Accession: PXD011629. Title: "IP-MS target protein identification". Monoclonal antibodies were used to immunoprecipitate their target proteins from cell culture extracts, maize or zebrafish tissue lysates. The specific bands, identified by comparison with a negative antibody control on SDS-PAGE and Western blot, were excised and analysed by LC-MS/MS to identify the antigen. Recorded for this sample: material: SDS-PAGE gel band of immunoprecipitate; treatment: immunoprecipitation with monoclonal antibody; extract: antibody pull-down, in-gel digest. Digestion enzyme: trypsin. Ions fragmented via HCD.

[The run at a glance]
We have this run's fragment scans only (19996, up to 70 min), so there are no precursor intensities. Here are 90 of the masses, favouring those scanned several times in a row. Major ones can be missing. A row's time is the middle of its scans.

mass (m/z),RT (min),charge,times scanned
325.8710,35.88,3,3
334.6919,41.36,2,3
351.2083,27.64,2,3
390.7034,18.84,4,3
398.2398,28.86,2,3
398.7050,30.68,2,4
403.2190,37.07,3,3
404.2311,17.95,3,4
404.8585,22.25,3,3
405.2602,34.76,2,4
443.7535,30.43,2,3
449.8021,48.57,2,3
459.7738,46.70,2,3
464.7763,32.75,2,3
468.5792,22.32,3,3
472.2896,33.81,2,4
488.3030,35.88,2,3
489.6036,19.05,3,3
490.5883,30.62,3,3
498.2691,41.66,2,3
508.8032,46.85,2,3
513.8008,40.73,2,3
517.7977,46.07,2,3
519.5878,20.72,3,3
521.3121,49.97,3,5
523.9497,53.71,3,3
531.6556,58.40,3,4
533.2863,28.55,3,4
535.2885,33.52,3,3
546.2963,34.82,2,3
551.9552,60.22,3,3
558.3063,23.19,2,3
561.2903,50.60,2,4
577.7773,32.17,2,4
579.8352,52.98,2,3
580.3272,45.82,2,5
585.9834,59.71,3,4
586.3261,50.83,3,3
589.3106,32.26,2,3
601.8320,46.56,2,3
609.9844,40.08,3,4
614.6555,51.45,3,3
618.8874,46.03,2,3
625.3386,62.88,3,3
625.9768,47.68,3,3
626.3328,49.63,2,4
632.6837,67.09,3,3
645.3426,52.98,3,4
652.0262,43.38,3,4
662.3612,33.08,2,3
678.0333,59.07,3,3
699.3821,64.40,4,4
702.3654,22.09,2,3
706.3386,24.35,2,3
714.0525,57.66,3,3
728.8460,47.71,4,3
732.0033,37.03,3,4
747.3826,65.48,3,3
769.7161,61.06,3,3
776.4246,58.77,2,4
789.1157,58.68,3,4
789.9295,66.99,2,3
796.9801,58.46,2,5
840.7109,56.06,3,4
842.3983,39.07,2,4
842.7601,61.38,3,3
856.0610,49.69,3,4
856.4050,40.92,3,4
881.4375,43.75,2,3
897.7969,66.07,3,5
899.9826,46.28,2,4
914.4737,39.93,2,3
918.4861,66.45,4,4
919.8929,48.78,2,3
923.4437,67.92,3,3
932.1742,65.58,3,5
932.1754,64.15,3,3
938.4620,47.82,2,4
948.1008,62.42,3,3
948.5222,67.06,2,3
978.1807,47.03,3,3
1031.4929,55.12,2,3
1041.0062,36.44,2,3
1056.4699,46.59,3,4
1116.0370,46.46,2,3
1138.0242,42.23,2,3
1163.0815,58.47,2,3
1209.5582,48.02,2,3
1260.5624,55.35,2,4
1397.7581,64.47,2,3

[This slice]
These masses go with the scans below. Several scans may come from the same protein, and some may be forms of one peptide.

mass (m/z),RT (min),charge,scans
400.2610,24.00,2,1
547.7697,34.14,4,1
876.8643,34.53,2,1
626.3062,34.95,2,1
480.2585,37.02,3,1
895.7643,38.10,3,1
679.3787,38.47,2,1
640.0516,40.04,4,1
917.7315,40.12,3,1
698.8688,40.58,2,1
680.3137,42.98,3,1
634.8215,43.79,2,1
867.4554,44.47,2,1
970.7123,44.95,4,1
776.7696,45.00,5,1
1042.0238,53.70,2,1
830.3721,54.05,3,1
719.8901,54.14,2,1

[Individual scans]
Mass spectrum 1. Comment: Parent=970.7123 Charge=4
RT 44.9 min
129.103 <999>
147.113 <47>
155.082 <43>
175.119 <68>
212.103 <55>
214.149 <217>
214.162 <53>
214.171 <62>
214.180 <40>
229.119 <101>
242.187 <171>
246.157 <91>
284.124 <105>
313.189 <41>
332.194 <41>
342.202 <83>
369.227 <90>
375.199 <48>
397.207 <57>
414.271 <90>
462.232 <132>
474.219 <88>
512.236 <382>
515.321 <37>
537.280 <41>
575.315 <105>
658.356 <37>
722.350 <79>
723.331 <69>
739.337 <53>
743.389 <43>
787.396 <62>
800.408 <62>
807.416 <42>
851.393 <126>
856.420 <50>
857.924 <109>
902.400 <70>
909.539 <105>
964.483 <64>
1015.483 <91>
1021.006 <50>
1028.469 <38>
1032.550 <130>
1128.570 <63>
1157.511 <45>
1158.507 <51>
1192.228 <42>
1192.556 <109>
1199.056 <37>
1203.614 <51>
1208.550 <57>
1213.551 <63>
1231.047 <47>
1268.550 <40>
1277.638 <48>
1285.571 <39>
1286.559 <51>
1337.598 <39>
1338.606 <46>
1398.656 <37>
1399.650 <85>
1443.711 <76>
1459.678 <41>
Peptide: LKPGEIDPNPETKPARPDPIDM(+15.99)DEDELEM(+15.99)LSEAR
Conf.: strong
Fragment assignments:
129.103 <999> <?>
147.113 <47> <?>
155.082 <43> <?>
175.119 <68> <y1>
212.103 <55> <?>
214.149 <217> <?>
214.162 <53> <?>
214.171 <62> <?>
214.180 <40> <?>
229.119 <101> <?>
242.187 <171> <b2>
246.157 <91> <y2>
284.124 <105> <internal PGE>
313.189 <41> <?>
332.194 <41> <?>
342.202 <83> <?>
369.227 <90> <?>
375.199 <48> <y3>
397.207 <57> <internal PGEI>
414.271 <90> <?>
462.232 <132> <y4>
474.219 <88> <?>
512.236 <382> <internal PGEID>
515.321 <37> <?>
537.280 <41> <internal PARPD>
575.315 <105> <y5>
658.356 <37> <y6-64>
722.350 <79> <y6>
723.331 <69> <?>
739.337 <53> <?>
743.389 <43> <?>
787.396 <62> <y7-64>
800.408 <62> <?>
807.416 <42> <?>
851.393 <126> <y7>
856.420 <50> <?>
857.924 <109> <?>
902.400 <70> <?>
909.539 <105> <?>
964.483 <64> <y8>
1015.483 <91> <?>
1021.006 <50> <?>
1028.469 <38> <?>
1032.550 <130> <?>
1128.570 <63> <?>
1157.511 <45> <?>
1158.507 <51> <?>
1192.228 <42> <?>
1192.556 <109> <?>
1199.056 <37> <y21-64(2+)>
1203.614 <51> <?>
1208.550 <57> <y10>
1213.551 <63> <y32(3+)>
1231.047 <47> <y21(2+)>
1268.550 <40> <?>
1277.638 <48> <?>
1285.571 <39> <?>
1286.559 <51> <?>
1337.598 <39> <y11>
1338.606 <46> <y11 isotope>
1398.656 <37> <?>
1399.650 <85> <?>
1443.711 <76> <?>
1459.678 <41> <?>

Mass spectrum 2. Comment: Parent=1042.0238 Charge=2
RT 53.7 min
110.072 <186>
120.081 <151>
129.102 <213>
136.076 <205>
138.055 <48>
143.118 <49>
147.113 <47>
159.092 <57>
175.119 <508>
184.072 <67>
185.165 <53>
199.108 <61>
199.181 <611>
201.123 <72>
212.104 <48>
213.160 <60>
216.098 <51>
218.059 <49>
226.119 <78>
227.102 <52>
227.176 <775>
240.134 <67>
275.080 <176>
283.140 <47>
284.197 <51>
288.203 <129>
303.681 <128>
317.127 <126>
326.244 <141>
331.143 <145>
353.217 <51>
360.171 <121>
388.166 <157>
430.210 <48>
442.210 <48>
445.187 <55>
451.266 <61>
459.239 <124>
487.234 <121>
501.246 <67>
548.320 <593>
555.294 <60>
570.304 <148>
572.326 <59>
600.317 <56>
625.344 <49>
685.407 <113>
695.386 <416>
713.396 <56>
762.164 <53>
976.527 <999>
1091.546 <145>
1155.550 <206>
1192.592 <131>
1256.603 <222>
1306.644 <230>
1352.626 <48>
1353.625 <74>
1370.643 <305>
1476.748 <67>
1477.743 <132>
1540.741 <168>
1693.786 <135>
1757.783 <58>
Peptide: LLVGC(+57.02)GLNTDPTM(+15.99)FPYLR
Conf.: very strong
Fragment assignments:
110.072 <186> <?>
120.081 <151> <F immonium>
129.102 <213> <?>
136.076 <205> <Y immonium>
138.055 <48> <?>
143.118 <49> <?>
147.113 <47> <?>
159.092 <57> <?>
175.119 <508> <y1>
184.072 <67> <?>
185.165 <53> <internal LV-28>
199.108 <61> <internal PT>
199.181 <611> <a2>
201.123 <72> <?>
212.104 <48> <?>
213.160 <60> <internal LV>
216.098 <51> <internal NT>
218.059 <49> <internal GC(+57.02)>
226.119 <78> <?>
227.102 <52> <?>
227.176 <775> <b2>
240.134 <67> <?>
275.080 <176> <internal GC(+57.02)G>
283.140 <47> <?>
284.197 <51> <?>
288.203 <129> <y2>
303.681 <128> <?>
317.127 <126> <internal VGC(+57.02)>
326.244 <141> <b3>
331.143 <145> <internal C(+57.02)GL>
353.217 <51> <?>
360.171 <121> <?>
388.166 <157> <internal GC(+57.02)GL>
430.210 <48> <internal LVGC(+57.02)>
442.210 <48> <?>
445.187 <55> <internal C(+57.02)GLN>
451.266 <61> <y3>
459.239 <124> <?>
487.234 <121> <?>
501.246 <67> <?>
548.320 <593> <y4>
555.294 <60> <?>
570.304 <148> <?>
572.326 <59> <a6>
600.317 <56> <b6>
625.344 <49> <?>
685.407 <113> <a7>
695.386 <416> <y5>
713.396 <56> <b7>
762.164 <53> <?>
976.527 <999> <y8-64>
1091.546 <145> <y9-64>
1155.550 <206> <y9>
1192.592 <131> <y10-64>
1256.603 <222> <y10>
1306.644 <230> <y11-64>
1352.626 <48> <y11-18>
1353.625 <74> <y11-17>
1370.643 <305> <y11>
1476.748 <67> <y13-64>
1477.743 <132> <?>
1540.741 <168> <y13>
1693.786 <135> <?>
1757.783 <58> <y15>

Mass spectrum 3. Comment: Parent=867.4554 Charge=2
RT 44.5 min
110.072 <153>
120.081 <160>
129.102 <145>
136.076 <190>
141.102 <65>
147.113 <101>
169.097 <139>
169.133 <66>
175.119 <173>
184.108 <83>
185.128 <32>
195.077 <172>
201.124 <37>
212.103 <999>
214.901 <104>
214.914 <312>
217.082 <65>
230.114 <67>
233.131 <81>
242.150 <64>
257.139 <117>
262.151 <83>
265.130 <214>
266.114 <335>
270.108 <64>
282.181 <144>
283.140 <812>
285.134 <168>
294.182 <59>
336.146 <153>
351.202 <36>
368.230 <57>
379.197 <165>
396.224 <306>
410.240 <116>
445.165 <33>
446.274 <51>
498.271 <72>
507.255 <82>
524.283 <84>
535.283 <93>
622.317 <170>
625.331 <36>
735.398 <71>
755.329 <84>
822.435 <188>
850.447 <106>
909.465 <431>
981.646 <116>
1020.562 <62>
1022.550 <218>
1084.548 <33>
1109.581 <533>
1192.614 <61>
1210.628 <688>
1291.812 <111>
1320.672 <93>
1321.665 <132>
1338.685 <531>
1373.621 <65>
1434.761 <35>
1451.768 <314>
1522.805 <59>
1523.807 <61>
Peptide: NPALQTSLSSLSSSVSR
Conf.: very strong
Fragment assignments:
110.072 <153> <?>
120.081 <160> <?>
129.102 <145> <?>
136.076 <190> <?>
141.102 <65> <internal PA-28>
147.113 <101> <?>
169.097 <139> <internal PA>
169.133 <66> <?>
175.119 <173> <y1>
184.108 <83> <a2>
185.128 <32> <internal AL>
195.077 <172> <b2-17>
201.124 <37> <internal SL>
212.103 <999> <b2>
214.901 <104> <?>
214.914 <312> <?>
217.082 <65> <?>
230.114 <67> <internal QT>
233.131 <81> <?>
242.150 <64> <internal LQ>
257.139 <117> <?>
262.151 <83> <y2>
265.130 <214> <b3-18>
266.114 <335> <b3-17>
270.108 <64> <?>
282.181 <144> <internal PAL>
283.140 <812> <b3>
285.134 <168> <?>
294.182 <59> <?>
336.146 <153> <?>
351.202 <36> <?>
368.230 <57> <a4>
379.197 <165> <b4-17>
396.224 <306> <b4>
410.240 <116> <internal PALQ>
445.165 <33> <?>
446.274 <51> <?>
498.271 <72> <?>
507.255 <82> <b5-17>
524.283 <84> <b5>
535.283 <93> <y5>
622.317 <170> <y6>
625.331 <36> <b6>
735.398 <71> <y7>
755.329 <84> <?>
822.435 <188> <y8>
850.447 <106> <?>
909.465 <431> <y9>
981.646 <116> <?>
1020.562 <62> <?>
1022.550 <218> <y10>
1084.548 <33> <?>
1109.581 <533> <y11>
1192.614 <61> <y12-18>
1210.628 <688> <y12>
1291.812 <111> <?>
1320.672 <93> <y13-18>
1321.665 <132> <y13-17>
1338.685 <531> <y13>
1373.621 <65> <?>
1434.761 <35> <?>
1451.768 <314> <y14>
1522.805 <59> <y15>
1523.807 <61> <y15 isotope>

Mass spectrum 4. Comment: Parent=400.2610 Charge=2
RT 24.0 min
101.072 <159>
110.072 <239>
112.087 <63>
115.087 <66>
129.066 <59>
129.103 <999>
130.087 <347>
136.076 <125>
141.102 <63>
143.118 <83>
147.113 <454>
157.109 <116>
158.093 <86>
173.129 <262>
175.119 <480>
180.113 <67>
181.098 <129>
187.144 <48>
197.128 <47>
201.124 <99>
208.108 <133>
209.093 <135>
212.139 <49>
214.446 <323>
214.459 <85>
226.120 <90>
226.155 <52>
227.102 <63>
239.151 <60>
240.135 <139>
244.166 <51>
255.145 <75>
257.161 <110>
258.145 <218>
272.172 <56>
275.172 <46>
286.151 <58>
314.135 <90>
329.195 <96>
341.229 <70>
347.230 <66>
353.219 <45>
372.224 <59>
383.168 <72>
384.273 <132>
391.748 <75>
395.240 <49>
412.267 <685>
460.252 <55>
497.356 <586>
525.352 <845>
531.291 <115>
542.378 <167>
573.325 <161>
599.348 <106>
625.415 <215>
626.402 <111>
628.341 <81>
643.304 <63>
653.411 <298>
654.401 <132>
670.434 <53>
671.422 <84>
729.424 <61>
Peptide: RLAALQK
Conf.: strong
Fragment assignments:
101.072 <159> <Q immonium>
110.072 <239> <?>
112.087 <63> <R-17 immonium>
115.087 <66> <?>
129.066 <59> <?>
129.103 <999> <y1-18>
130.087 <347> <y1-17>
136.076 <125> <?>
141.102 <63> <?>
143.118 <83> <?>
147.113 <454> <y1>
157.109 <116> <?>
158.093 <86> <?>
173.129 <262> <?>
175.119 <480> <?>
180.113 <67> <?>
181.098 <129> <?>
187.144 <48> <?>
197.128 <47> <?>
201.124 <99> <?>
208.108 <133> <?>
209.093 <135> <?>
212.139 <49> <?>
214.446 <323> <?>
214.459 <85> <?>
226.120 <90> <?>
226.155 <52> <?>
227.102 <63> <?>
239.151 <60> <?>
240.135 <139> <?>
244.166 <51> <?>
255.145 <75> <?>
257.161 <110> <y2-18>
258.145 <218> <y2-17>
272.172 <56> <?>
275.172 <46> <y2>
286.151 <58> <?>
314.135 <90> <?>
329.195 <96> <?>
341.229 <70> <b3>
347.230 <66> <?>
353.219 <45> <?>
372.224 <59> <?>
383.168 <72> <?>
384.273 <132> <a4>
391.748 <75> <precursor-17(2+)>
395.240 <49> <b4-17>
412.267 <685> <b4>
460.252 <55> <?>
497.356 <586> <a5>
525.352 <845> <b5>
531.291 <115> <?>
542.378 <167> <?>
573.325 <161> <?>
599.348 <106> <?>
625.415 <215> <a6>
626.402 <111> <?>
628.341 <81> <?>
643.304 <63> <?>
653.411 <298> <b6>
654.401 <132> <?>
670.434 <53> <?>
671.422 <84> <?>
729.424 <61> <?>

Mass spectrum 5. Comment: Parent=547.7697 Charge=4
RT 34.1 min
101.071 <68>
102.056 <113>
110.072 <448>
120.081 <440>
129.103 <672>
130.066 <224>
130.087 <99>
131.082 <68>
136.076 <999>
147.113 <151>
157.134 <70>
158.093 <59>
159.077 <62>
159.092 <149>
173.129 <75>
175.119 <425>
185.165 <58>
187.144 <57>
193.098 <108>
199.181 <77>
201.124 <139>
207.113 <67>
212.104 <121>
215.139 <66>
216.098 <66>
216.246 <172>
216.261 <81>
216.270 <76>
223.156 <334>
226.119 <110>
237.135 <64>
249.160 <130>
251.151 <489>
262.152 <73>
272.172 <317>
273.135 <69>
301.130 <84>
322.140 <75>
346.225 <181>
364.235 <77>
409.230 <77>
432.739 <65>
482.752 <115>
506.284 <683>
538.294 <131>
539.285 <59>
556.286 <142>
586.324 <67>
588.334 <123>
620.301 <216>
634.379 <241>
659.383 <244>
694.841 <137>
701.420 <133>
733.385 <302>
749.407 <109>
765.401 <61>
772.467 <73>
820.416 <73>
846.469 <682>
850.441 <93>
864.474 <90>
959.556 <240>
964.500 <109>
Peptide: LKNWEEGGYFNTDKPHPR
Conf.: very strong
Fragment assignments:
101.071 <68> <?>
102.056 <113> <E immonium>
110.072 <448> <H immonium>
120.081 <440> <F immonium>
129.103 <672> <?>
130.066 <224> <?>
130.087 <99> <?>
131.082 <68> <?>
136.076 <999> <Y immonium>
147.113 <151> <?>
157.134 <70> <?>
158.093 <59> <y1-17>
159.077 <62> <?>
159.092 <149> <W immonium>
173.129 <75> <?>
175.119 <425> <y1>
185.165 <58> <?>
187.144 <57> <?>
193.098 <108> <?>
199.181 <77> <?>
201.124 <139> <?>
207.113 <67> <?>
212.104 <121> <?>
215.139 <66> <?>
216.098 <66> <?>
216.246 <172> <?>
216.261 <81> <?>
216.270 <76> <?>
223.156 <334> <?>
226.119 <110> <?>
237.135 <64> <?>
249.160 <130> <?>
251.151 <489> <?>
262.152 <73> <?>
272.172 <317> <y2>
273.135 <69> <?>
301.130 <84> <?>
322.140 <75> <?>
346.225 <181> <?>
364.235 <77> <?>
409.230 <77> <y3>
432.739 <65> <?>
482.752 <115> <y8(2+)>
506.284 <683> <y4>
538.294 <131> <?>
539.285 <59> <?>
556.286 <142> <y9(2+)>
586.324 <67> <?>
588.334 <123> <?>
620.301 <216> <?>
634.379 <241> <y5>
659.383 <244> <?>
694.841 <137> <y12(2+)>
701.420 <133> <?>
733.385 <302> <?>
749.407 <109> <y6>
765.401 <61> <?>
772.467 <73> <?>
820.416 <73> <?>
846.469 <682> <?>
850.441 <93> <?>
864.474 <90> <?>
959.556 <240> <?>
964.500 <109> <y8>

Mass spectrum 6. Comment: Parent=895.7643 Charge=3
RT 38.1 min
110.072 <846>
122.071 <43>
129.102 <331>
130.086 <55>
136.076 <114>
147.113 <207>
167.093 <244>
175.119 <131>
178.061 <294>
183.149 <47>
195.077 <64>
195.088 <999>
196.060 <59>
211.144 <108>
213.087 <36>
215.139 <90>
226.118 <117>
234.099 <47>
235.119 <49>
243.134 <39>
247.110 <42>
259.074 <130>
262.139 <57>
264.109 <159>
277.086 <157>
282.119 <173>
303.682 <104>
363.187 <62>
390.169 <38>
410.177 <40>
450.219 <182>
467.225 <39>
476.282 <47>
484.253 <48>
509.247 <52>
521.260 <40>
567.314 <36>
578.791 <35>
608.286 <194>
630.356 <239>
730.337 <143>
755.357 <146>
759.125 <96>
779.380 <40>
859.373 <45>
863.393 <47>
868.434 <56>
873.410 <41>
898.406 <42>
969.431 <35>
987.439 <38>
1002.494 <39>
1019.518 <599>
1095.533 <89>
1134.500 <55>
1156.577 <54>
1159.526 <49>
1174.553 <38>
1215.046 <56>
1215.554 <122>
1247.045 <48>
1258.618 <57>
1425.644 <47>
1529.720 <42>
Peptide: EM(+15.99)ITM(+15.99)LHYDLLHHPYEPSGNKK
Conf.: strong
Fragment assignments:
110.072 <846> <H immonium>
122.071 <43> <?>
129.102 <331> <y1-18>
130.086 <55> <y1-17>
136.076 <114> <Y immonium>
147.113 <207> <y1>
167.093 <244> <?>
175.119 <131> <?>
178.061 <294> <?>
183.149 <47> <?>
195.077 <64> <?>
195.088 <999> <?>
196.060 <59> <?>
211.144 <108> <?>
213.087 <36> <b2-64>
215.139 <90> <?>
226.118 <117> <?>
234.099 <47> <?>
235.119 <49> <?>
243.134 <39> <?>
247.110 <42> <?>
259.074 <130> <b2-18>
262.139 <57> <?>
264.109 <159> <?>
277.086 <157> <b2>
282.119 <173> <?>
303.682 <104> <?>
363.187 <62> <?>
390.169 <38> <b3>
410.177 <40> <?>
450.219 <182> <?>
467.225 <39> <?>
476.282 <47> <?>
484.253 <48> <internal PSGNK>
509.247 <52> <?>
521.260 <40> <?>
567.314 <36> <?>
578.791 <35> <y10(2+)>
608.286 <194> <?>
630.356 <239> <y6>
730.337 <143> <?>
755.357 <146> <?>
759.125 <96> <?>
779.380 <40> <?>
859.373 <45> <?>
863.393 <47> <?>
868.434 <56> <?>
873.410 <41> <b14-18(2+)>
898.406 <42> <?>
969.431 <35> <?>
987.439 <38> <?>
1002.494 <39> <y9-17>
1019.518 <599> <y9>
1095.533 <89> <?>
1134.500 <55> <?>
1156.577 <54> <y10>
1159.526 <49> <?>
1174.553 <38> <?>
1215.046 <56> <?>
1215.554 <122> <?>
1247.045 <48> <?>
1258.618 <57> <?>
1425.644 <47> <?>
1529.720 <42> <b12>
Likely interfering peptide: GHSGAVM(+15.99)ELHYNTDGSM(+15.99)LFSASTDK [z=3] - b2 195.088, y2 262.139, b3 282.119, y3 363.187, b5 410.177, y4 450.219, b6 509.247, y5 521.260, y6 608.286, y7 755.357, b9 898.406, y11 1159.526

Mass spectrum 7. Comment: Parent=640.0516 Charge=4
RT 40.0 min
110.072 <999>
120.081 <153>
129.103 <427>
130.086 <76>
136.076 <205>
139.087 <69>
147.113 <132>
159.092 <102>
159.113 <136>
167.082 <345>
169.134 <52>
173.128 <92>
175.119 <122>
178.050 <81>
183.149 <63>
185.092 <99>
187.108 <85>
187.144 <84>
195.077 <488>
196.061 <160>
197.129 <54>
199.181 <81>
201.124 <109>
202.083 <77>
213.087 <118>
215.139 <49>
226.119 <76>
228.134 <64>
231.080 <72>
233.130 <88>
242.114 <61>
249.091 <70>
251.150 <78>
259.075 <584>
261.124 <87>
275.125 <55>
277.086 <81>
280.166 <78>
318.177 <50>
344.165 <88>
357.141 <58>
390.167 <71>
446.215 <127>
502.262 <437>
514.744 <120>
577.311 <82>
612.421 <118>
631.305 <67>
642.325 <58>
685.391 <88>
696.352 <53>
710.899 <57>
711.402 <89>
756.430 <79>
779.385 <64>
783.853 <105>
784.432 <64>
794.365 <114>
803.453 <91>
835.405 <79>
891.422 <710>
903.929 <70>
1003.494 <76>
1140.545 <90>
Against scan 6, this peptide measures about 128.09 Da lighter. The peaks in common include scan 6's b2, b3 and y1. Shifted by that mass, divided by the ion's charge: that scan's y6 to 502.262 (y5 here), y9 to 891.422 (y8 here), y10(2+) to 514.744 (y9(2+) here).
Peptide: EM(+15.99)ITM(+15.99)LHYDLLHHPYEPSGNK
Conf.: very strong
Fragment assignments:
110.072 <999> <H immonium>
120.081 <153> <?>
129.103 <427> <y1-18>
130.086 <76> <y1-17>
136.076 <205> <Y immonium>
139.087 <69> <?>
147.113 <132> <y1>
159.092 <102> <?>
159.113 <136> <?>
167.082 <345> <internal PS-18>
169.134 <52> <?>
173.128 <92> <?>
175.119 <122> <?>
178.050 <81> <?>
183.149 <63> <?>
185.092 <99> <internal PS>
187.108 <85> <?>
187.144 <84> <internal IT-28>
195.077 <488> <?>
196.061 <160> <?>
197.129 <54> <internal IT-18>
199.181 <81> <?>
201.124 <109> <?>
202.083 <77> <?>
213.087 <118> <b2-64>
215.139 <49> <internal IT>
226.119 <76> <?>
228.134 <64> <?>
231.080 <72> <?>
233.130 <88> <internal M(+15.99)I-28>
242.114 <61> <internal PSG>
249.091 <70> <a2>
251.150 <78> <internal LH>
259.075 <584> <b2-18>
261.124 <87> <internal M(+15.99)I>
275.125 <55> <internal HH>
277.086 <81> <b2>
280.166 <78> <?>
318.177 <50> <y3>
344.165 <88> <?>
357.141 <58> <?>
390.167 <71> <b3>
446.215 <127> <y8(2+)>
502.262 <437> <y5>
514.744 <120> <y9(2+)>
577.311 <82> <?>
612.421 <118> <?>
631.305 <67> <y6>
642.325 <58> <?>
685.391 <88> <?>
696.352 <53> <y12(2+)>
710.899 <57> <?>
711.402 <89> <?>
756.430 <79> <?>
779.385 <64> <?>
783.853 <105> <?>
784.432 <64> <?>
794.365 <114> <y7>
803.453 <91> <?>
835.405 <79> <y14(2+)>
891.422 <710> <y8>
903.929 <70> <y15(2+)>
1003.494 <76> <?>
1140.545 <90> <?>

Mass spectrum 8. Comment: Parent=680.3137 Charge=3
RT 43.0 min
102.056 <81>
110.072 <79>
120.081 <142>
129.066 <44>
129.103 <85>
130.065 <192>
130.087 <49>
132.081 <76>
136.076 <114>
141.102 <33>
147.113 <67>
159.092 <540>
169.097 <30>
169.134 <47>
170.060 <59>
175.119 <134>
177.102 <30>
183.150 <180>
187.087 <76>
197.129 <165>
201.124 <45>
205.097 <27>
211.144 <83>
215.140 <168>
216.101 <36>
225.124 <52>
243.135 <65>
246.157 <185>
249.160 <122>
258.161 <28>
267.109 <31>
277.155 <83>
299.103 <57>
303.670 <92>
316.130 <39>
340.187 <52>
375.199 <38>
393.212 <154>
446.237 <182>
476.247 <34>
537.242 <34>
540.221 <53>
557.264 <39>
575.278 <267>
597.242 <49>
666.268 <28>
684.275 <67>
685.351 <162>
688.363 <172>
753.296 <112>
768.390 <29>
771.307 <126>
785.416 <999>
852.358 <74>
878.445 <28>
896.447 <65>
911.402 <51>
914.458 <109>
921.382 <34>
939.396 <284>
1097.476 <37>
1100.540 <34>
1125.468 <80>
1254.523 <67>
Peptide: SWEHGSSPAWEPLEAEAR
Conf.: very strong
Fragment assignments:
102.056 <81> <E immonium>
110.072 <79> <H immonium>
120.081 <142> <?>
129.066 <44> <?>
129.103 <85> <?>
130.065 <192> <?>
130.087 <49> <?>
132.081 <76> <?>
136.076 <114> <?>
141.102 <33> <internal PA-28>
147.113 <67> <?>
159.092 <540> <W immonium>
169.097 <30> <internal PA>
169.134 <47> <?>
170.060 <59> <?>
175.119 <134> <y1>
177.102 <30> <?>
183.150 <180> <internal PL-28>
187.087 <76> <?>
197.129 <165> <?>
201.124 <45> <?>
205.097 <27> <?>
211.144 <83> <internal PL>
215.140 <168> <internal LE-28>
216.101 <36> <?>
225.124 <52> <internal LE-18>
243.135 <65> <internal LE>
246.157 <185> <y2>
249.160 <122> <?>
258.161 <28> <?>
267.109 <31> <internal EH>
277.155 <83> <?>
299.103 <57> <?>
303.670 <92> <?>
316.130 <39> <internal WE>
340.187 <52> <internal EPL>
375.199 <38> <y3>
393.212 <154> <y7(2+)>
446.237 <182> <y4>
476.247 <34> <?>
537.242 <34> <?>
540.221 <53> <b4>
557.264 <39> <y5-18>
575.278 <267> <y5>
597.242 <49> <b5>
666.268 <28> <b6-18>
684.275 <67> <b6>
685.351 <162> <?>
688.363 <172> <y6>
753.296 <112> <b7-18>
768.390 <29> <y7-17>
771.307 <126> <b7>
785.416 <999> <y7>
852.358 <74> <?>
878.445 <28> <?>
896.447 <65> <y8-18>
911.402 <51> <a9>
914.458 <109> <y8>
921.382 <34> <b9-18>
939.396 <284> <b9>
1097.476 <37> <a10>
1100.540 <34> <y9>
1125.468 <80> <b10>
1254.523 <67> <b11>

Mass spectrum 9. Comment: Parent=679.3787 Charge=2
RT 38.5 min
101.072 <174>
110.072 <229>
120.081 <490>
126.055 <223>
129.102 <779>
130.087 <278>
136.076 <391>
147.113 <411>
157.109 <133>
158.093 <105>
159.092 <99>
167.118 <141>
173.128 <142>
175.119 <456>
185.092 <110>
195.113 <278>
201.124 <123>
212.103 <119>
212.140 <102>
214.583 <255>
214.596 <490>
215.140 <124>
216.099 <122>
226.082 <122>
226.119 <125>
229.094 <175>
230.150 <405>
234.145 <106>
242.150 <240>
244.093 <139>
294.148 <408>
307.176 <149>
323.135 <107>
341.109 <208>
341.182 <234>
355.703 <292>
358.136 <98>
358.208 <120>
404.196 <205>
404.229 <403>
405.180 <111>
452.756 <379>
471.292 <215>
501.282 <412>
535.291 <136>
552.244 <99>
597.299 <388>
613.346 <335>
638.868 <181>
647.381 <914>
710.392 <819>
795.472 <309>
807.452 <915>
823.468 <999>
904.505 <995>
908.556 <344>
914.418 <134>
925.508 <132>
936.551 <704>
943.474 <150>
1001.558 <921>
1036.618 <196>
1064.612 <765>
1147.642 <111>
Peptide: RPVEDLILQM(+15.99)K
Conf.: very strong
Fragment assignments:
101.072 <174> <Q immonium>
110.072 <229> <?>
120.081 <490> <?>
126.055 <223> <?>
129.102 <779> <y1-18>
130.087 <278> <y1-17>
136.076 <391> <?>
147.113 <411> <y1>
157.109 <133> <?>
158.093 <105> <?>
159.092 <99> <?>
167.118 <141> <?>
173.128 <142> <?>
175.119 <456> <?>
185.092 <110> <?>
195.113 <278> <?>
201.124 <123> <?>
212.103 <119> <?>
212.140 <102> <?>
214.583 <255> <?>
214.596 <490> <?>
215.140 <124> <?>
216.099 <122> <?>
226.082 <122> <?>
226.119 <125> <?>
229.094 <175> <?>
230.150 <405> <y2-64>
234.145 <106> <?>
242.150 <240> <?>
244.093 <139> <?>
294.148 <408> <y2>
307.176 <149> <?>
323.135 <107> <?>
341.109 <208> <?>
341.182 <234> <?>
355.703 <292> <?>
358.136 <98> <?>
358.208 <120> <y3-64>
404.196 <205> <y3-18>
404.229 <403> <?>
405.180 <111> <y3-17>
452.756 <379> <?>
471.292 <215> <y4-64>
501.282 <412> <?>
535.291 <136> <y4>
552.244 <99> <?>
597.299 <388> <b5>
613.346 <335> <?>
638.868 <181> <?>
647.381 <914> <precursor-64(2+)>
710.392 <819> <?>
795.472 <309> <a7>
807.452 <915> <?>
823.468 <999> <b7>
904.505 <995> <?>
908.556 <344> <a8>
914.418 <134> <?>
925.508 <132> <?>
936.551 <704> <b8>
943.474 <150> <?>
1001.558 <921> <?>
1036.618 <196> <a9>
1064.612 <765> <b9>
1147.642 <111> <b10-64>
Likely interfering peptide: GGNEPPPPPPPFR [z=2] - y1 175.119, b3 229.094, b4 358.136, b6 552.244, y5 613.346, y7 807.452, y8 904.505, y9 1001.558

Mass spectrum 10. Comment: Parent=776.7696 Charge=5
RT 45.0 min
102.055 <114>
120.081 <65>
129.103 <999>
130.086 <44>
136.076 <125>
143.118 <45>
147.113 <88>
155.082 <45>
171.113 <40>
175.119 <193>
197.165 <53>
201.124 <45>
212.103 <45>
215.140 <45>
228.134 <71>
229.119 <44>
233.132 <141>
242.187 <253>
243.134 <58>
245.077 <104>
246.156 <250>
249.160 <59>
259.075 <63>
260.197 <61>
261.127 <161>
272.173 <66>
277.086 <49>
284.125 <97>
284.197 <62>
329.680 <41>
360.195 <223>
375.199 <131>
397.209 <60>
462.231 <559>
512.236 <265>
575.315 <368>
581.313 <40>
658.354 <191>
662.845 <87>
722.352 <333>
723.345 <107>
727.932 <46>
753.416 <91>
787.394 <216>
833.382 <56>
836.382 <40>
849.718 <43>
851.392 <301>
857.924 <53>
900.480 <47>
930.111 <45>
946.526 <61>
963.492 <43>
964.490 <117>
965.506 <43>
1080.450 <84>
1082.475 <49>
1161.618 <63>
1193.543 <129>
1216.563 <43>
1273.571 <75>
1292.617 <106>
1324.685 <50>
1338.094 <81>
Same neutral mass as scan 1, in a different charge state and at about the same time. Recurring here: that scan's b2, y1, y2, y3, y4, y5, y6 and y7.
Peptide: LKPGEIDPNPETKPARPDPIDM(+15.99)DEDELEM(+15.99)LSEAR
Conf.: strong
Fragment assignments:
102.055 <114> <E immonium>
120.081 <65> <?>
129.103 <999> <?>
130.086 <44> <?>
136.076 <125> <?>
143.118 <45> <?>
147.113 <88> <?>
155.082 <45> <?>
171.113 <40> <?>
175.119 <193> <y1>
197.165 <53> <?>
201.124 <45> <?>
212.103 <45> <?>
215.140 <45> <?>
228.134 <71> <?>
229.119 <44> <?>
233.132 <141> <?>
242.187 <253> <b2>
243.134 <58> <?>
245.077 <104> <?>
246.156 <250> <y2>
249.160 <59> <?>
259.075 <63> <?>
260.197 <61> <?>
261.127 <161> <?>
272.173 <66> <?>
277.086 <49> <?>
284.125 <97> <internal PGE>
284.197 <62> <?>
329.680 <41> <?>
360.195 <223> <?>
375.199 <131> <y3>
397.209 <60> <internal PGEI>
462.231 <559> <y4>
512.236 <265> <internal PGEID>
575.315 <368> <y5>
581.313 <40> <?>
658.354 <191> <y6-64>
662.845 <87> <?>
722.352 <333> <y6>
723.345 <107> <?>
727.932 <46> <?>
753.416 <91> <b7>
787.394 <216> <y7-64>
833.382 <56> <y7-18>
836.382 <40> <?>
849.718 <43> <?>
851.392 <301> <y7>
857.924 <53> <?>
900.480 <47> <y8-64>
930.111 <45> <?>
946.526 <61> <?>
963.492 <43> <?>
964.490 <117> <?>
965.506 <43> <?>
1080.450 <84> <?>
1082.475 <49> <?>
1161.618 <63> <?>
1193.543 <129> <?>
1216.563 <43> <?>
1273.571 <75> <?>
1292.617 <106> <?>
1324.685 <50> <?>
1338.094 <81> <?>

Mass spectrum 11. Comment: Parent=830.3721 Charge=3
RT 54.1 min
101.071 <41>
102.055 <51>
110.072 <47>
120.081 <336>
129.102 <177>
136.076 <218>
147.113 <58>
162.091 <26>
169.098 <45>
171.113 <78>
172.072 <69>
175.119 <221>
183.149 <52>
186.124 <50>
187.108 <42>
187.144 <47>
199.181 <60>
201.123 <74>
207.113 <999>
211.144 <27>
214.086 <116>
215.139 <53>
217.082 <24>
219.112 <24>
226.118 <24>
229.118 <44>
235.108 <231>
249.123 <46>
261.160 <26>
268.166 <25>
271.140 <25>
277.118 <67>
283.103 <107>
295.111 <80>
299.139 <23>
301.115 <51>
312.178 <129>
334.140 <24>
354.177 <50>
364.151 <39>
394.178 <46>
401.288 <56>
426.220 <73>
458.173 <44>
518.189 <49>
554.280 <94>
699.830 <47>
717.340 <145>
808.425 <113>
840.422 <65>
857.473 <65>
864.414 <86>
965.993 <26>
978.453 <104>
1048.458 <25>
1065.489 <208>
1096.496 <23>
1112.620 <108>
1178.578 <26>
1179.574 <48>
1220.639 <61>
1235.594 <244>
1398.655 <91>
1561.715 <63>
Peptide: SFEGNVFM(+15.99)YYGLSNFYQNHR
Conf.: very strong
Fragment assignments:
101.071 <41> <Q immonium>
102.055 <51> <E immonium>
110.072 <47> <H immonium>
120.081 <336> <F immonium>
129.102 <177> <?>
136.076 <218> <Y immonium>
147.113 <58> <?>
162.091 <26> <?>
169.098 <45> <?>
171.113 <78> <internal GL>
172.072 <69> <internal GN>
175.119 <221> <y1>
183.149 <52> <?>
186.124 <50> <?>
187.108 <42> <?>
187.144 <47> <?>
199.181 <60> <?>
201.123 <74> <internal LS>
207.113 <999> <a2>
211.144 <27> <?>
214.086 <116> <?>
215.139 <53> <?>
217.082 <24> <?>
219.112 <24> <?>
226.118 <24> <?>
229.118 <44> <?>
235.108 <231> <b2>
249.123 <46> <internal FE-28>
261.160 <26> <?>
268.166 <25> <?>
271.140 <25> <internal GNV>
277.118 <67> <internal FE>
283.103 <107> <internal EGN-18>
295.111 <80> <internal FM(+15.99)>
299.139 <23> <?>
301.115 <51> <internal EGN>
312.178 <129> <y2>
334.140 <24> <internal FEG>
354.177 <50> <?>
364.151 <39> <b3>
394.178 <46> <internal VFM(+15.99)>
401.288 <56> <?>
426.220 <73> <y3>
458.173 <44> <internal FM(+15.99)Y>
518.189 <49> <b5-17>
554.280 <94> <y4>
699.830 <47> <y11(2+)>
717.340 <145> <y5>
808.425 <113> <?>
840.422 <65> <?>
857.473 <65> <?>
864.414 <86> <y6>
965.993 <26> <?>
978.453 <104> <y7>
1048.458 <25> <y8-17>
1065.489 <208> <y8>
1096.496 <23> <?>
1112.620 <108> <?>
1178.578 <26> <y9>
1179.574 <48> <?>
1220.639 <61> <?>
1235.594 <244> <y10>
1398.655 <91> <y11>
1561.715 <63> <y12>

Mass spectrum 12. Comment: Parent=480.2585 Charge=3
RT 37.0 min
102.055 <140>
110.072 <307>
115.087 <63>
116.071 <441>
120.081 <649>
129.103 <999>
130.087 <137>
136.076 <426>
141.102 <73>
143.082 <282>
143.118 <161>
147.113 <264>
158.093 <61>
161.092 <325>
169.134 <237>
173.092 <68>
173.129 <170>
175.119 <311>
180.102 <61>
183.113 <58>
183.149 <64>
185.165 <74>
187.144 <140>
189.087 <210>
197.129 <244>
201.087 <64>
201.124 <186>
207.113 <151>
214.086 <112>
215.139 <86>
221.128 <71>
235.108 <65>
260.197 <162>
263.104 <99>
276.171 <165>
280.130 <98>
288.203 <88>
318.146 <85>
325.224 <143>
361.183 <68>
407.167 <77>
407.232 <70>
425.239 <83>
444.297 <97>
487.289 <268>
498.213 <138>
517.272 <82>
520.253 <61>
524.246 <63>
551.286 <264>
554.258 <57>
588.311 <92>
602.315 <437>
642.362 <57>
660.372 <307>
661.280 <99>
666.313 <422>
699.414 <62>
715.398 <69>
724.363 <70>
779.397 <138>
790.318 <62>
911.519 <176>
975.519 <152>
Peptide: STFKPVIDGSM(+15.99)LK
Conf.: very strong
Fragment assignments:
102.055 <140> <?>
110.072 <307> <?>
115.087 <63> <?>
116.071 <441> <?>
120.081 <649> <F immonium>
129.103 <999> <y1-18>
130.087 <137> <y1-17>
136.076 <426> <?>
141.102 <73> <?>
143.082 <282> <?>
143.118 <161> <?>
147.113 <264> <y1>
158.093 <61> <?>
161.092 <325> <a2>
169.134 <237> <?>
173.092 <68> <?>
173.129 <170> <?>
175.119 <311> <?>
180.102 <61> <?>
183.113 <58> <?>
183.149 <64> <?>
185.165 <74> <?>
187.144 <140> <?>
189.087 <210> <b2>
197.129 <244> <?>
201.087 <64> <?>
201.124 <186> <?>
207.113 <151> <?>
214.086 <112> <?>
215.139 <86> <?>
221.128 <71> <?>
235.108 <65> <?>
260.197 <162> <y2>
263.104 <99> <?>
276.171 <165> <?>
280.130 <98> <?>
288.203 <88> <?>
318.146 <85> <b3-18>
325.224 <143> <internal KPV>
361.183 <68> <?>
407.167 <77> <?>
407.232 <70> <y3>
425.239 <83> <internal PVID>
444.297 <97> <?>
487.289 <268> <y5-64>
498.213 <138> <?>
517.272 <82> <?>
520.253 <61> <?>
524.246 <63> <?>
551.286 <264> <y5>
554.258 <57> <?>
588.311 <92> <?>
602.315 <437> <y6-64>
642.362 <57> <b6-18>
660.372 <307> <b6>
661.280 <99> <?>
666.313 <422> <y6>
699.414 <62> <?>
715.398 <69> <y7-64>
724.363 <70> <?>
779.397 <138> <y7>
790.318 <62> <?>
911.519 <176> <y9-64>
975.519 <152> <y9>

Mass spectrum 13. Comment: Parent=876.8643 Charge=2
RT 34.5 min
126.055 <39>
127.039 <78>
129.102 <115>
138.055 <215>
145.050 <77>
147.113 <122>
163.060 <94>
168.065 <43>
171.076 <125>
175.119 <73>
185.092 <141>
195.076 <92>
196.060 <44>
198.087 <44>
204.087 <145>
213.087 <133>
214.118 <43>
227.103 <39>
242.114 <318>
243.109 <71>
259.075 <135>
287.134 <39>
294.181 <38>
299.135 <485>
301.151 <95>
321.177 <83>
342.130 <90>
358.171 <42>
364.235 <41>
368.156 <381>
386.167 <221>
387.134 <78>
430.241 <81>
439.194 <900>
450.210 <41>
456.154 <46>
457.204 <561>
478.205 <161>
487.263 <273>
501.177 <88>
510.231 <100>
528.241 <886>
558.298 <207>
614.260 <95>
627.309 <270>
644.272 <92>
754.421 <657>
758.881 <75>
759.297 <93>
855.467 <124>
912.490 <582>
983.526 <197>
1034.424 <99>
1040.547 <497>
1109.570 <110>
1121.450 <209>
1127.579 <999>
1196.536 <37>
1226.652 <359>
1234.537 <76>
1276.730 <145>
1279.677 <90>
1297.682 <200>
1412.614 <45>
Peptide: EM(+15.99)QNLSFQDC(+57.02)YSSK
Conf.: strong
Fragment assignments:
126.055 <39> <?>
127.039 <78> <?>
129.102 <115> <y1-18>
138.055 <215> <?>
145.050 <77> <?>
147.113 <122> <y1>
163.060 <94> <?>
168.065 <43> <?>
171.076 <125> <?>
175.119 <73> <?>
185.092 <141> <?>
195.076 <92> <?>
196.060 <44> <?>
198.087 <44> <?>
204.087 <145> <?>
213.087 <133> <b2-64>
214.118 <43> <?>
227.103 <39> <?>
242.114 <318> <?>
243.109 <71> <?>
259.075 <135> <b2-18>
287.134 <39> <?>
294.181 <38> <?>
299.135 <485> <?>
301.151 <95> <?>
321.177 <83> <y3>
342.130 <90> <?>
358.171 <42> <?>
364.235 <41> <?>
368.156 <381> <?>
386.167 <221> <?>
387.134 <78> <b3-18>
430.241 <81> <?>
439.194 <900> <?>
450.210 <41> <?>
456.154 <46> <?>
457.204 <561> <?>
478.205 <161> <?>
487.263 <273> <?>
501.177 <88> <b4-18>
510.231 <100> <?>
528.241 <886> <?>
558.298 <207> <?>
614.260 <95> <b5-18>
627.309 <270> <?>
644.272 <92> <y5>
754.421 <657> <?>
758.881 <75> <?>
759.297 <93> <y6>
855.467 <124> <?>
912.490 <582> <?>
983.526 <197> <?>
1034.424 <99> <y8>
1040.547 <497> <?>
1109.570 <110> <?>
1121.450 <209> <y9>
1127.579 <999> <?>
1196.536 <37> <?>
1226.652 <359> <?>
1234.537 <76> <y10>
1276.730 <145> <?>
1279.677 <90> <?>
1297.682 <200> <?>
1412.614 <45> <?>

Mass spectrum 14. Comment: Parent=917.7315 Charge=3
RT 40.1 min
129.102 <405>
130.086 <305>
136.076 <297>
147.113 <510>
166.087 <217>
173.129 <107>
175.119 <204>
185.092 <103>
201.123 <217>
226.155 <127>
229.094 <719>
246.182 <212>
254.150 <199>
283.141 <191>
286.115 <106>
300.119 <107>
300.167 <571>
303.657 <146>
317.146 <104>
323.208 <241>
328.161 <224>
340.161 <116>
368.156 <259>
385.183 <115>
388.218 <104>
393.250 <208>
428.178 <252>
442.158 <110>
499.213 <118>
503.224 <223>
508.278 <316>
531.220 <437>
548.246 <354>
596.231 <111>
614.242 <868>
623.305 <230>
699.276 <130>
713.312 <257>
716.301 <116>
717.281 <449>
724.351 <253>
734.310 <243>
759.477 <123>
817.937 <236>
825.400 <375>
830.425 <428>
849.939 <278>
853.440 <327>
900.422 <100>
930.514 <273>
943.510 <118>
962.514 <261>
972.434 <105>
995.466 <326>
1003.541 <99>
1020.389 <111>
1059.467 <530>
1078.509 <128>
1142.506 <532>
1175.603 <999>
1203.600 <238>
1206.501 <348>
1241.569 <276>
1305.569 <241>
Peptide: GGNVGYGEPSDQADVVM(+15.99)SM(+15.99)TTDDFVK
Conf.: very strong
Fragment assignments:
129.102 <405> <y1-18>
130.086 <305> <y1-17>
136.076 <297> <Y immonium>
147.113 <510> <y1>
166.087 <217> <?>
173.129 <107> <?>
175.119 <204> <?>
185.092 <103> <internal PS>
201.123 <217> <?>
226.155 <127> <?>
229.094 <719> <b3>
246.182 <212> <y2>
254.150 <199> <?>
283.141 <191> <?>
286.115 <106> <?>
300.119 <107> <internal PSD>
300.167 <571> <a4>
303.657 <146> <?>
317.146 <104> <?>
323.208 <241> <?>
328.161 <224> <b4>
340.161 <116> <?>
368.156 <259> <b5-17>
385.183 <115> <b5>
388.218 <104> <?>
393.250 <208> <y3>
428.178 <252> <internal PSDQ>
442.158 <110> <?>
499.213 <118> <internal PSDQA>
503.224 <223> <?>
508.278 <316> <y4>
531.220 <437> <b6-17>
548.246 <354> <b6>
596.231 <111> <?>
614.242 <868> <internal PSDQAD>
623.305 <230> <y5>
699.276 <130> <?>
713.312 <257> <?>
716.301 <116> <b8-18>
717.281 <449> <b8-17>
724.351 <253> <y6>
734.310 <243> <b8>
759.477 <123> <?>
817.937 <236> <?>
825.400 <375> <y7>
830.425 <428> <?>
849.939 <278> <?>
853.440 <327> <?>
900.422 <100> <?>
930.514 <273> <?>
943.510 <118> <?>
962.514 <261> <?>
972.434 <105> <y8>
995.466 <326> <y9-64>
1003.541 <99> <?>
1020.389 <111> <?>
1059.467 <530> <y9>
1078.509 <128> <?>
1142.506 <532> <y10-64>
1175.603 <999> <?>
1203.600 <238> <?>
1206.501 <348> <y10>
1241.569 <276> <y11-64>
1305.569 <241> <y11>

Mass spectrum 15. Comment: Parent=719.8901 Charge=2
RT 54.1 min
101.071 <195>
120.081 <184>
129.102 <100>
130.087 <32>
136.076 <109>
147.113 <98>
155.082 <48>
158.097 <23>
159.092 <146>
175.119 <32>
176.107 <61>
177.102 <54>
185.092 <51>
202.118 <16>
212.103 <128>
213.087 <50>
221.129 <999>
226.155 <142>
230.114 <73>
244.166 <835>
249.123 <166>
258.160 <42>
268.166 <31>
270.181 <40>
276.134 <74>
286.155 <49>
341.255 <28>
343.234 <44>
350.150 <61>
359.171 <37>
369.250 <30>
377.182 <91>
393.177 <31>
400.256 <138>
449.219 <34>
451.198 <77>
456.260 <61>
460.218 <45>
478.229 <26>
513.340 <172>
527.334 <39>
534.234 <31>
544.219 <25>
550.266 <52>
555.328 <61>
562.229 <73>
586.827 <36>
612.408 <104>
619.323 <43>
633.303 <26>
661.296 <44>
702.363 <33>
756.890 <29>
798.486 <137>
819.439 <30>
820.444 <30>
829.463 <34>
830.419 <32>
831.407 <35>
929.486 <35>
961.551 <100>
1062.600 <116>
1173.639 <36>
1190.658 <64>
Peptide: TFQTYWVLGVPK
Conf.: very strong
Fragment assignments:
101.071 <195> <Q immonium>
120.081 <184> <F immonium>
129.102 <100> <y1-18>
130.087 <32> <y1-17>
136.076 <109> <Y immonium>
147.113 <98> <y1>
155.082 <48> <?>
158.097 <23> <?>
159.092 <146> <W immonium>
175.119 <32> <?>
176.107 <61> <?>
177.102 <54> <?>
185.092 <51> <?>
202.118 <16> <internal QT-28>
212.103 <128> <internal QT-18>
213.087 <50> <?>
221.129 <999> <a2>
226.155 <142> <y2-18>
230.114 <73> <internal QT>
244.166 <835> <y2>
249.123 <166> <b2>
258.160 <42> <internal WV-28>
268.166 <31> <?>
270.181 <40> <internal VLG>
276.134 <74> <internal FQ>
286.155 <49> <internal WV>
341.255 <28> <?>
343.234 <44> <y3>
350.150 <61> <internal YW>
359.171 <37> <b3-18>
369.250 <30> <internal VLGV>
377.182 <91> <b3>
393.177 <31> <internal QTY>
400.256 <138> <y4>
449.219 <34> <internal YWV>
451.198 <77> <internal TYW>
456.260 <61> <internal WVLG>
460.218 <45> <b4-18>
478.229 <26> <b4>
513.340 <172> <y5>
527.334 <39> <?>
534.234 <31> <?>
544.219 <25> <?>
550.266 <52> <internal TYWV>
555.328 <61> <?>
562.229 <73> <?>
586.827 <36> <y10-18(2+)>
612.408 <104> <y6>
619.323 <43> <?>
633.303 <26> <?>
661.296 <44> <?>
702.363 <33> <?>
756.890 <29> <?>
798.486 <137> <y7>
819.439 <30> <?>
820.444 <30> <?>
829.463 <34> <?>
830.419 <32> <?>
831.407 <35> <?>
929.486 <35> <?>
961.551 <100> <y8>
1062.600 <116> <y9>
1173.639 <36> <y10-17>
1190.658 <64> <y10>

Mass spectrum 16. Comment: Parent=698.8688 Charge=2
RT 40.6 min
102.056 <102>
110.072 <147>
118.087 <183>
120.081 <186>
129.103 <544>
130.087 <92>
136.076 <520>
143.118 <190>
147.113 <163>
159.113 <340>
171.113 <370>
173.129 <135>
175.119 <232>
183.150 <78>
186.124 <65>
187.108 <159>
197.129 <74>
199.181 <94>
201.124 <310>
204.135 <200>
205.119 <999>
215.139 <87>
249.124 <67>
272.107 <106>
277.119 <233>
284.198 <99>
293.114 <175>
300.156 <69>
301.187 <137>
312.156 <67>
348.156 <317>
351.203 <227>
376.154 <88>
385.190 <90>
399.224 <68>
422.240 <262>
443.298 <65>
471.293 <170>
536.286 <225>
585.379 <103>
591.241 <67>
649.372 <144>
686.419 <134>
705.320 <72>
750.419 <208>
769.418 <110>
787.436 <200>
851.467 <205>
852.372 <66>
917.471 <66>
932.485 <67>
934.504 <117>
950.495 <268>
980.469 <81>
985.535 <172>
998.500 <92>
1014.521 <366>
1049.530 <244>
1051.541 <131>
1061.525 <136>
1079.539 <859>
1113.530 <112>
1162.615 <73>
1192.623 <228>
Peptide: KVSGVGGTTYEISV
Conf.: strong
Fragment assignments:
102.056 <102> <E immonium>
110.072 <147> <?>
118.087 <183> <y1>
120.081 <186> <?>
129.103 <544> <?>
130.087 <92> <?>
136.076 <520> <Y immonium>
143.118 <190> <?>
147.113 <163> <?>
159.113 <340> <?>
171.113 <370> <?>
173.129 <135> <?>
175.119 <232> <?>
183.150 <78> <?>
186.124 <65> <?>
187.108 <159> <y2-18>
197.129 <74> <?>
199.181 <94> <?>
201.124 <310> <?>
204.135 <200> <?>
205.119 <999> <y2>
215.139 <87> <?>
249.124 <67> <?>
272.107 <106> <?>
277.119 <233> <?>
284.198 <99> <?>
293.114 <175> <?>
300.156 <69> <?>
301.187 <137> <?>
312.156 <67> <?>
348.156 <317> <?>
351.203 <227> <?>
376.154 <88> <?>
385.190 <90> <?>
399.224 <68> <?>
422.240 <262> <?>
443.298 <65> <a5>
471.293 <170> <b5>
536.286 <225> <?>
585.379 <103> <?>
591.241 <67> <?>
649.372 <144> <?>
686.419 <134> <?>
705.320 <72> <?>
750.419 <208> <?>
769.418 <110> <b9-18>
787.436 <200> <b9>
851.467 <205> <?>
852.372 <66> <?>
917.471 <66> <?>
932.485 <67> <b10-18>
934.504 <117> <?>
950.495 <268> <b10>
980.469 <81> <?>
985.535 <172> <?>
998.500 <92> <?>
1014.521 <366> <?>
1049.530 <244> <?>
1051.541 <131> <a11>
1061.525 <136> <b11-18>
1079.539 <859> <b11>
1113.530 <112> <?>
1162.615 <73> <?>
1192.623 <228> <b12>

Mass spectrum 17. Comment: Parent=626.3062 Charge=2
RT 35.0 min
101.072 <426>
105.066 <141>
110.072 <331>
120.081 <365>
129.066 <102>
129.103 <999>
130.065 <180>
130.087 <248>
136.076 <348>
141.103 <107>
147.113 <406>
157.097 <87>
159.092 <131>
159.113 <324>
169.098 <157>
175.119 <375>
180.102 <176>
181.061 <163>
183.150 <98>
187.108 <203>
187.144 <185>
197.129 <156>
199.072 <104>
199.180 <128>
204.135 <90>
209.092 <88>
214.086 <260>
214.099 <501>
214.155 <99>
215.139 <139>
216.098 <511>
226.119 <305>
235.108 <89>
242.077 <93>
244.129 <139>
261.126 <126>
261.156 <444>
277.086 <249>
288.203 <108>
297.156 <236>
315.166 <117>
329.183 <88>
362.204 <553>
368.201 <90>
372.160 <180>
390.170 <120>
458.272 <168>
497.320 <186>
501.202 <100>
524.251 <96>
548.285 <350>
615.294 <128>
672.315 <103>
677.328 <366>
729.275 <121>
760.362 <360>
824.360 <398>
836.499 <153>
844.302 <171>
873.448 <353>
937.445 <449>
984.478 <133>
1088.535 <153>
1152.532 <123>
Peptide: VSQLM(+15.99)EWTNK
Conf.: very strong
Fragment assignments:
101.072 <426> <Q immonium>
105.066 <141> <?>
110.072 <331> <?>
120.081 <365> <?>
129.066 <102> <?>
129.103 <999> <y1-18>
130.065 <180> <?>
130.087 <248> <y1-17>
136.076 <348> <?>
141.103 <107> <?>
147.113 <406> <y1>
157.097 <87> <?>
159.092 <131> <W immonium>
159.113 <324> <a2>
169.098 <157> <b2-18>
175.119 <375> <?>
180.102 <176> <?>
181.061 <163> <?>
183.150 <98> <?>
187.108 <203> <b2>
187.144 <185> <?>
197.129 <156> <?>
199.072 <104> <?>
199.180 <128> <?>
204.135 <90> <?>
209.092 <88> <?>
214.086 <260> <?>
214.099 <501> <?>
214.155 <99> <?>
215.139 <139> <?>
216.098 <511> <?>
226.119 <305> <?>
235.108 <89> <?>
242.077 <93> <?>
244.129 <139> <y2-17>
261.126 <126> <?>
261.156 <444> <y2>
277.086 <249> <?>
288.203 <108> <?>
297.156 <236> <b3-18>
315.166 <117> <b3>
329.183 <88> <internal SQL>
362.204 <553> <y3>
368.201 <90> <?>
372.160 <180> <internal LM(+15.99)E-18>
390.170 <120> <internal LM(+15.99)E>
458.272 <168> <?>
497.320 <186> <?>
501.202 <100> <?>
524.251 <96> <y8-18(2+)>
548.285 <350> <y4>
615.294 <128> <?>
672.315 <103> <?>
677.328 <366> <y5>
729.275 <121> <?>
760.362 <360> <y6-64>
824.360 <398> <y6>
836.499 <153> <?>
844.302 <171> <?>
873.448 <353> <y7-64>
937.445 <449> <y7>
984.478 <133> <?>
1088.535 <153> <y9-64>
1152.532 <123> <y9>

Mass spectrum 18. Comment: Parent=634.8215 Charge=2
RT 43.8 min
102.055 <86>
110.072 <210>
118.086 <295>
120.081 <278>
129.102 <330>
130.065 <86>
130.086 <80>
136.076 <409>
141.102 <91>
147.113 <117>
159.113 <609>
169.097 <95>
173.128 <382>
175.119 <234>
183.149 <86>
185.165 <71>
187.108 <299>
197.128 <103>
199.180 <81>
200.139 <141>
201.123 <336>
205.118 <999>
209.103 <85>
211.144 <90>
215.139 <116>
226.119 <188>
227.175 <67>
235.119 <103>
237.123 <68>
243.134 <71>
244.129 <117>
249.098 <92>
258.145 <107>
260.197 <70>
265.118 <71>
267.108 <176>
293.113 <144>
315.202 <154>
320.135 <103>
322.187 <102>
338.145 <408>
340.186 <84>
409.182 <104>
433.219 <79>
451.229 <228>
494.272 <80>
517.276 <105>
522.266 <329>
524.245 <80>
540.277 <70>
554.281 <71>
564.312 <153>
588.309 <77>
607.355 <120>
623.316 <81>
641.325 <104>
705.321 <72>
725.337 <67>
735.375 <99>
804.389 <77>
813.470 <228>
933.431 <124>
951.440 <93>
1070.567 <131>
Compared with scan 16, the neutral mass is about 128.09 Da lighter. Recurring here: that scan's y1 and y2. Shifted by that mass: that scan's b11 to 951.440 (b10 here).
Peptide: VSGVGGTTYEISV
Conf.: strong
Fragment assignments:
102.055 <86> <E immonium>
110.072 <210> <?>
118.086 <295> <y1>
120.081 <278> <?>
129.102 <330> <?>
130.065 <86> <?>
130.086 <80> <?>
136.076 <409> <Y immonium>
141.102 <91> <?>
147.113 <117> <?>
159.113 <609> <a2>
169.097 <95> <b2-18>
173.128 <382> <?>
175.119 <234> <?>
183.149 <86> <?>
185.165 <71> <?>
187.108 <299> <b2>
197.128 <103> <?>
199.180 <81> <?>
200.139 <141> <?>
201.123 <336> <?>
205.118 <999> <y2>
209.103 <85> <?>
211.144 <90> <?>
215.139 <116> <?>
226.119 <188> <b3-18>
227.175 <67> <?>
235.119 <103> <?>
237.123 <68> <?>
243.134 <71> <?>
244.129 <117> <b3>
249.098 <92> <?>
258.145 <107> <?>
260.197 <70> <?>
265.118 <71> <?>
267.108 <176> <?>
293.113 <144> <?>
315.202 <154> <?>
320.135 <103> <?>
322.187 <102> <?>
338.145 <408> <?>
340.186 <84> <?>
409.182 <104> <?>
433.219 <79> <?>
451.229 <228> <?>
494.272 <80> <?>
517.276 <105> <?>
522.266 <329> <?>
524.245 <80> <?>
540.277 <70> <b7-18>
554.281 <71> <?>
564.312 <153> <?>
588.309 <77> <?>
607.355 <120> <?>
623.316 <81> <?>
641.325 <104> <b8-18>
705.321 <72> <?>
725.337 <67> <?>
735.375 <99> <?>
804.389 <77> <b9-18>
813.470 <228> <?>
933.431 <124> <b10-18>
951.440 <93> <b10>
1070.567 <131> <?>

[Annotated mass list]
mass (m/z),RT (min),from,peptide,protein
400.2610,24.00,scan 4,RLAALQK,CDC5L
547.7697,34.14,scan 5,LKNWEEGGYFNTDKPHPR,ACSL3
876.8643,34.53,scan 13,EM(+15.99)QNLSFQDC(+57.02)YSSK,ECHS1
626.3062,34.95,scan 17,VSQLM(+15.99)EWTNK,MAGT1
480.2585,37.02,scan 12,STFKPVIDGSM(+15.99)LK,MAP7D3
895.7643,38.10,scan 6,EM(+15.99)ITM(+15.99)LHYDLLHHPYEPSGNKK,CDC5L
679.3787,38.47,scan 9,RPVEDLILQM(+15.99)K,DHX37
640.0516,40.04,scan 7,EM(+15.99)ITM(+15.99)LHYDLLHHPYEPSGNK,CDC5L
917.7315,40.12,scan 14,GGNVGYGEPSDQADVVM(+15.99)SM(+15.99)TTDDFVK,HSDL2
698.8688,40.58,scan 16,KVSGVGGTTYEISV,ZDHHC8 (or a close relative)
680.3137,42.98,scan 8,SWEHGSSPAWEPLEAEAR,PLD4
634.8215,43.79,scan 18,VSGVGGTTYEISV,ZDHHC8 (or a close relative)
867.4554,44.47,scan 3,NPALQTSLSSLSSSVSR,ZDHHC8
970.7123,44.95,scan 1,LKPGEIDPNPETKPARPDPIDM(+15.99)DEDELEM(+15.99)LSEAR,CDC5L
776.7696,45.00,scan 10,LKPGEIDPNPETKPARPDPIDM(+15.99)DEDELEM(+15.99)LSEAR,CDC5L
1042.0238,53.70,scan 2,LLVGC(+57.02)GLNTDPTM(+15.99)FPYLR,PLD4
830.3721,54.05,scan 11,SFEGNVFM(+15.99)YYGLSNFYQNHR,TMEM30A
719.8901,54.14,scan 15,TFQTYWVLGVPK,PLD4

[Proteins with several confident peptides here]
- Scans 1, 4, 6, 7 and 10: 4 peptides of Cell division cycle 5-like protein (CDC5L, Q99459, Homo sapiens). These scans cover residues 123-156, 181-187 and 578-599 of its 802 residues.
- Scans 2, 8 and 15: 3 peptides of 5'-3' exonuclease PLD4 (PLD4, Q96BZ4, Homo sapiens). These scans cover residues 71-88, 260-271 and 375-392 of its 506 residues.
- Scans 3, 16 and 18: 3 peptides of Palmitoyltransferase ZDHHC8 (ZDHHC8, Q9ULC8, Homo sapiens). These scans cover residues 621-637 and 752-765 of its 765 residues. 2 of the peptides could also come from a close relative.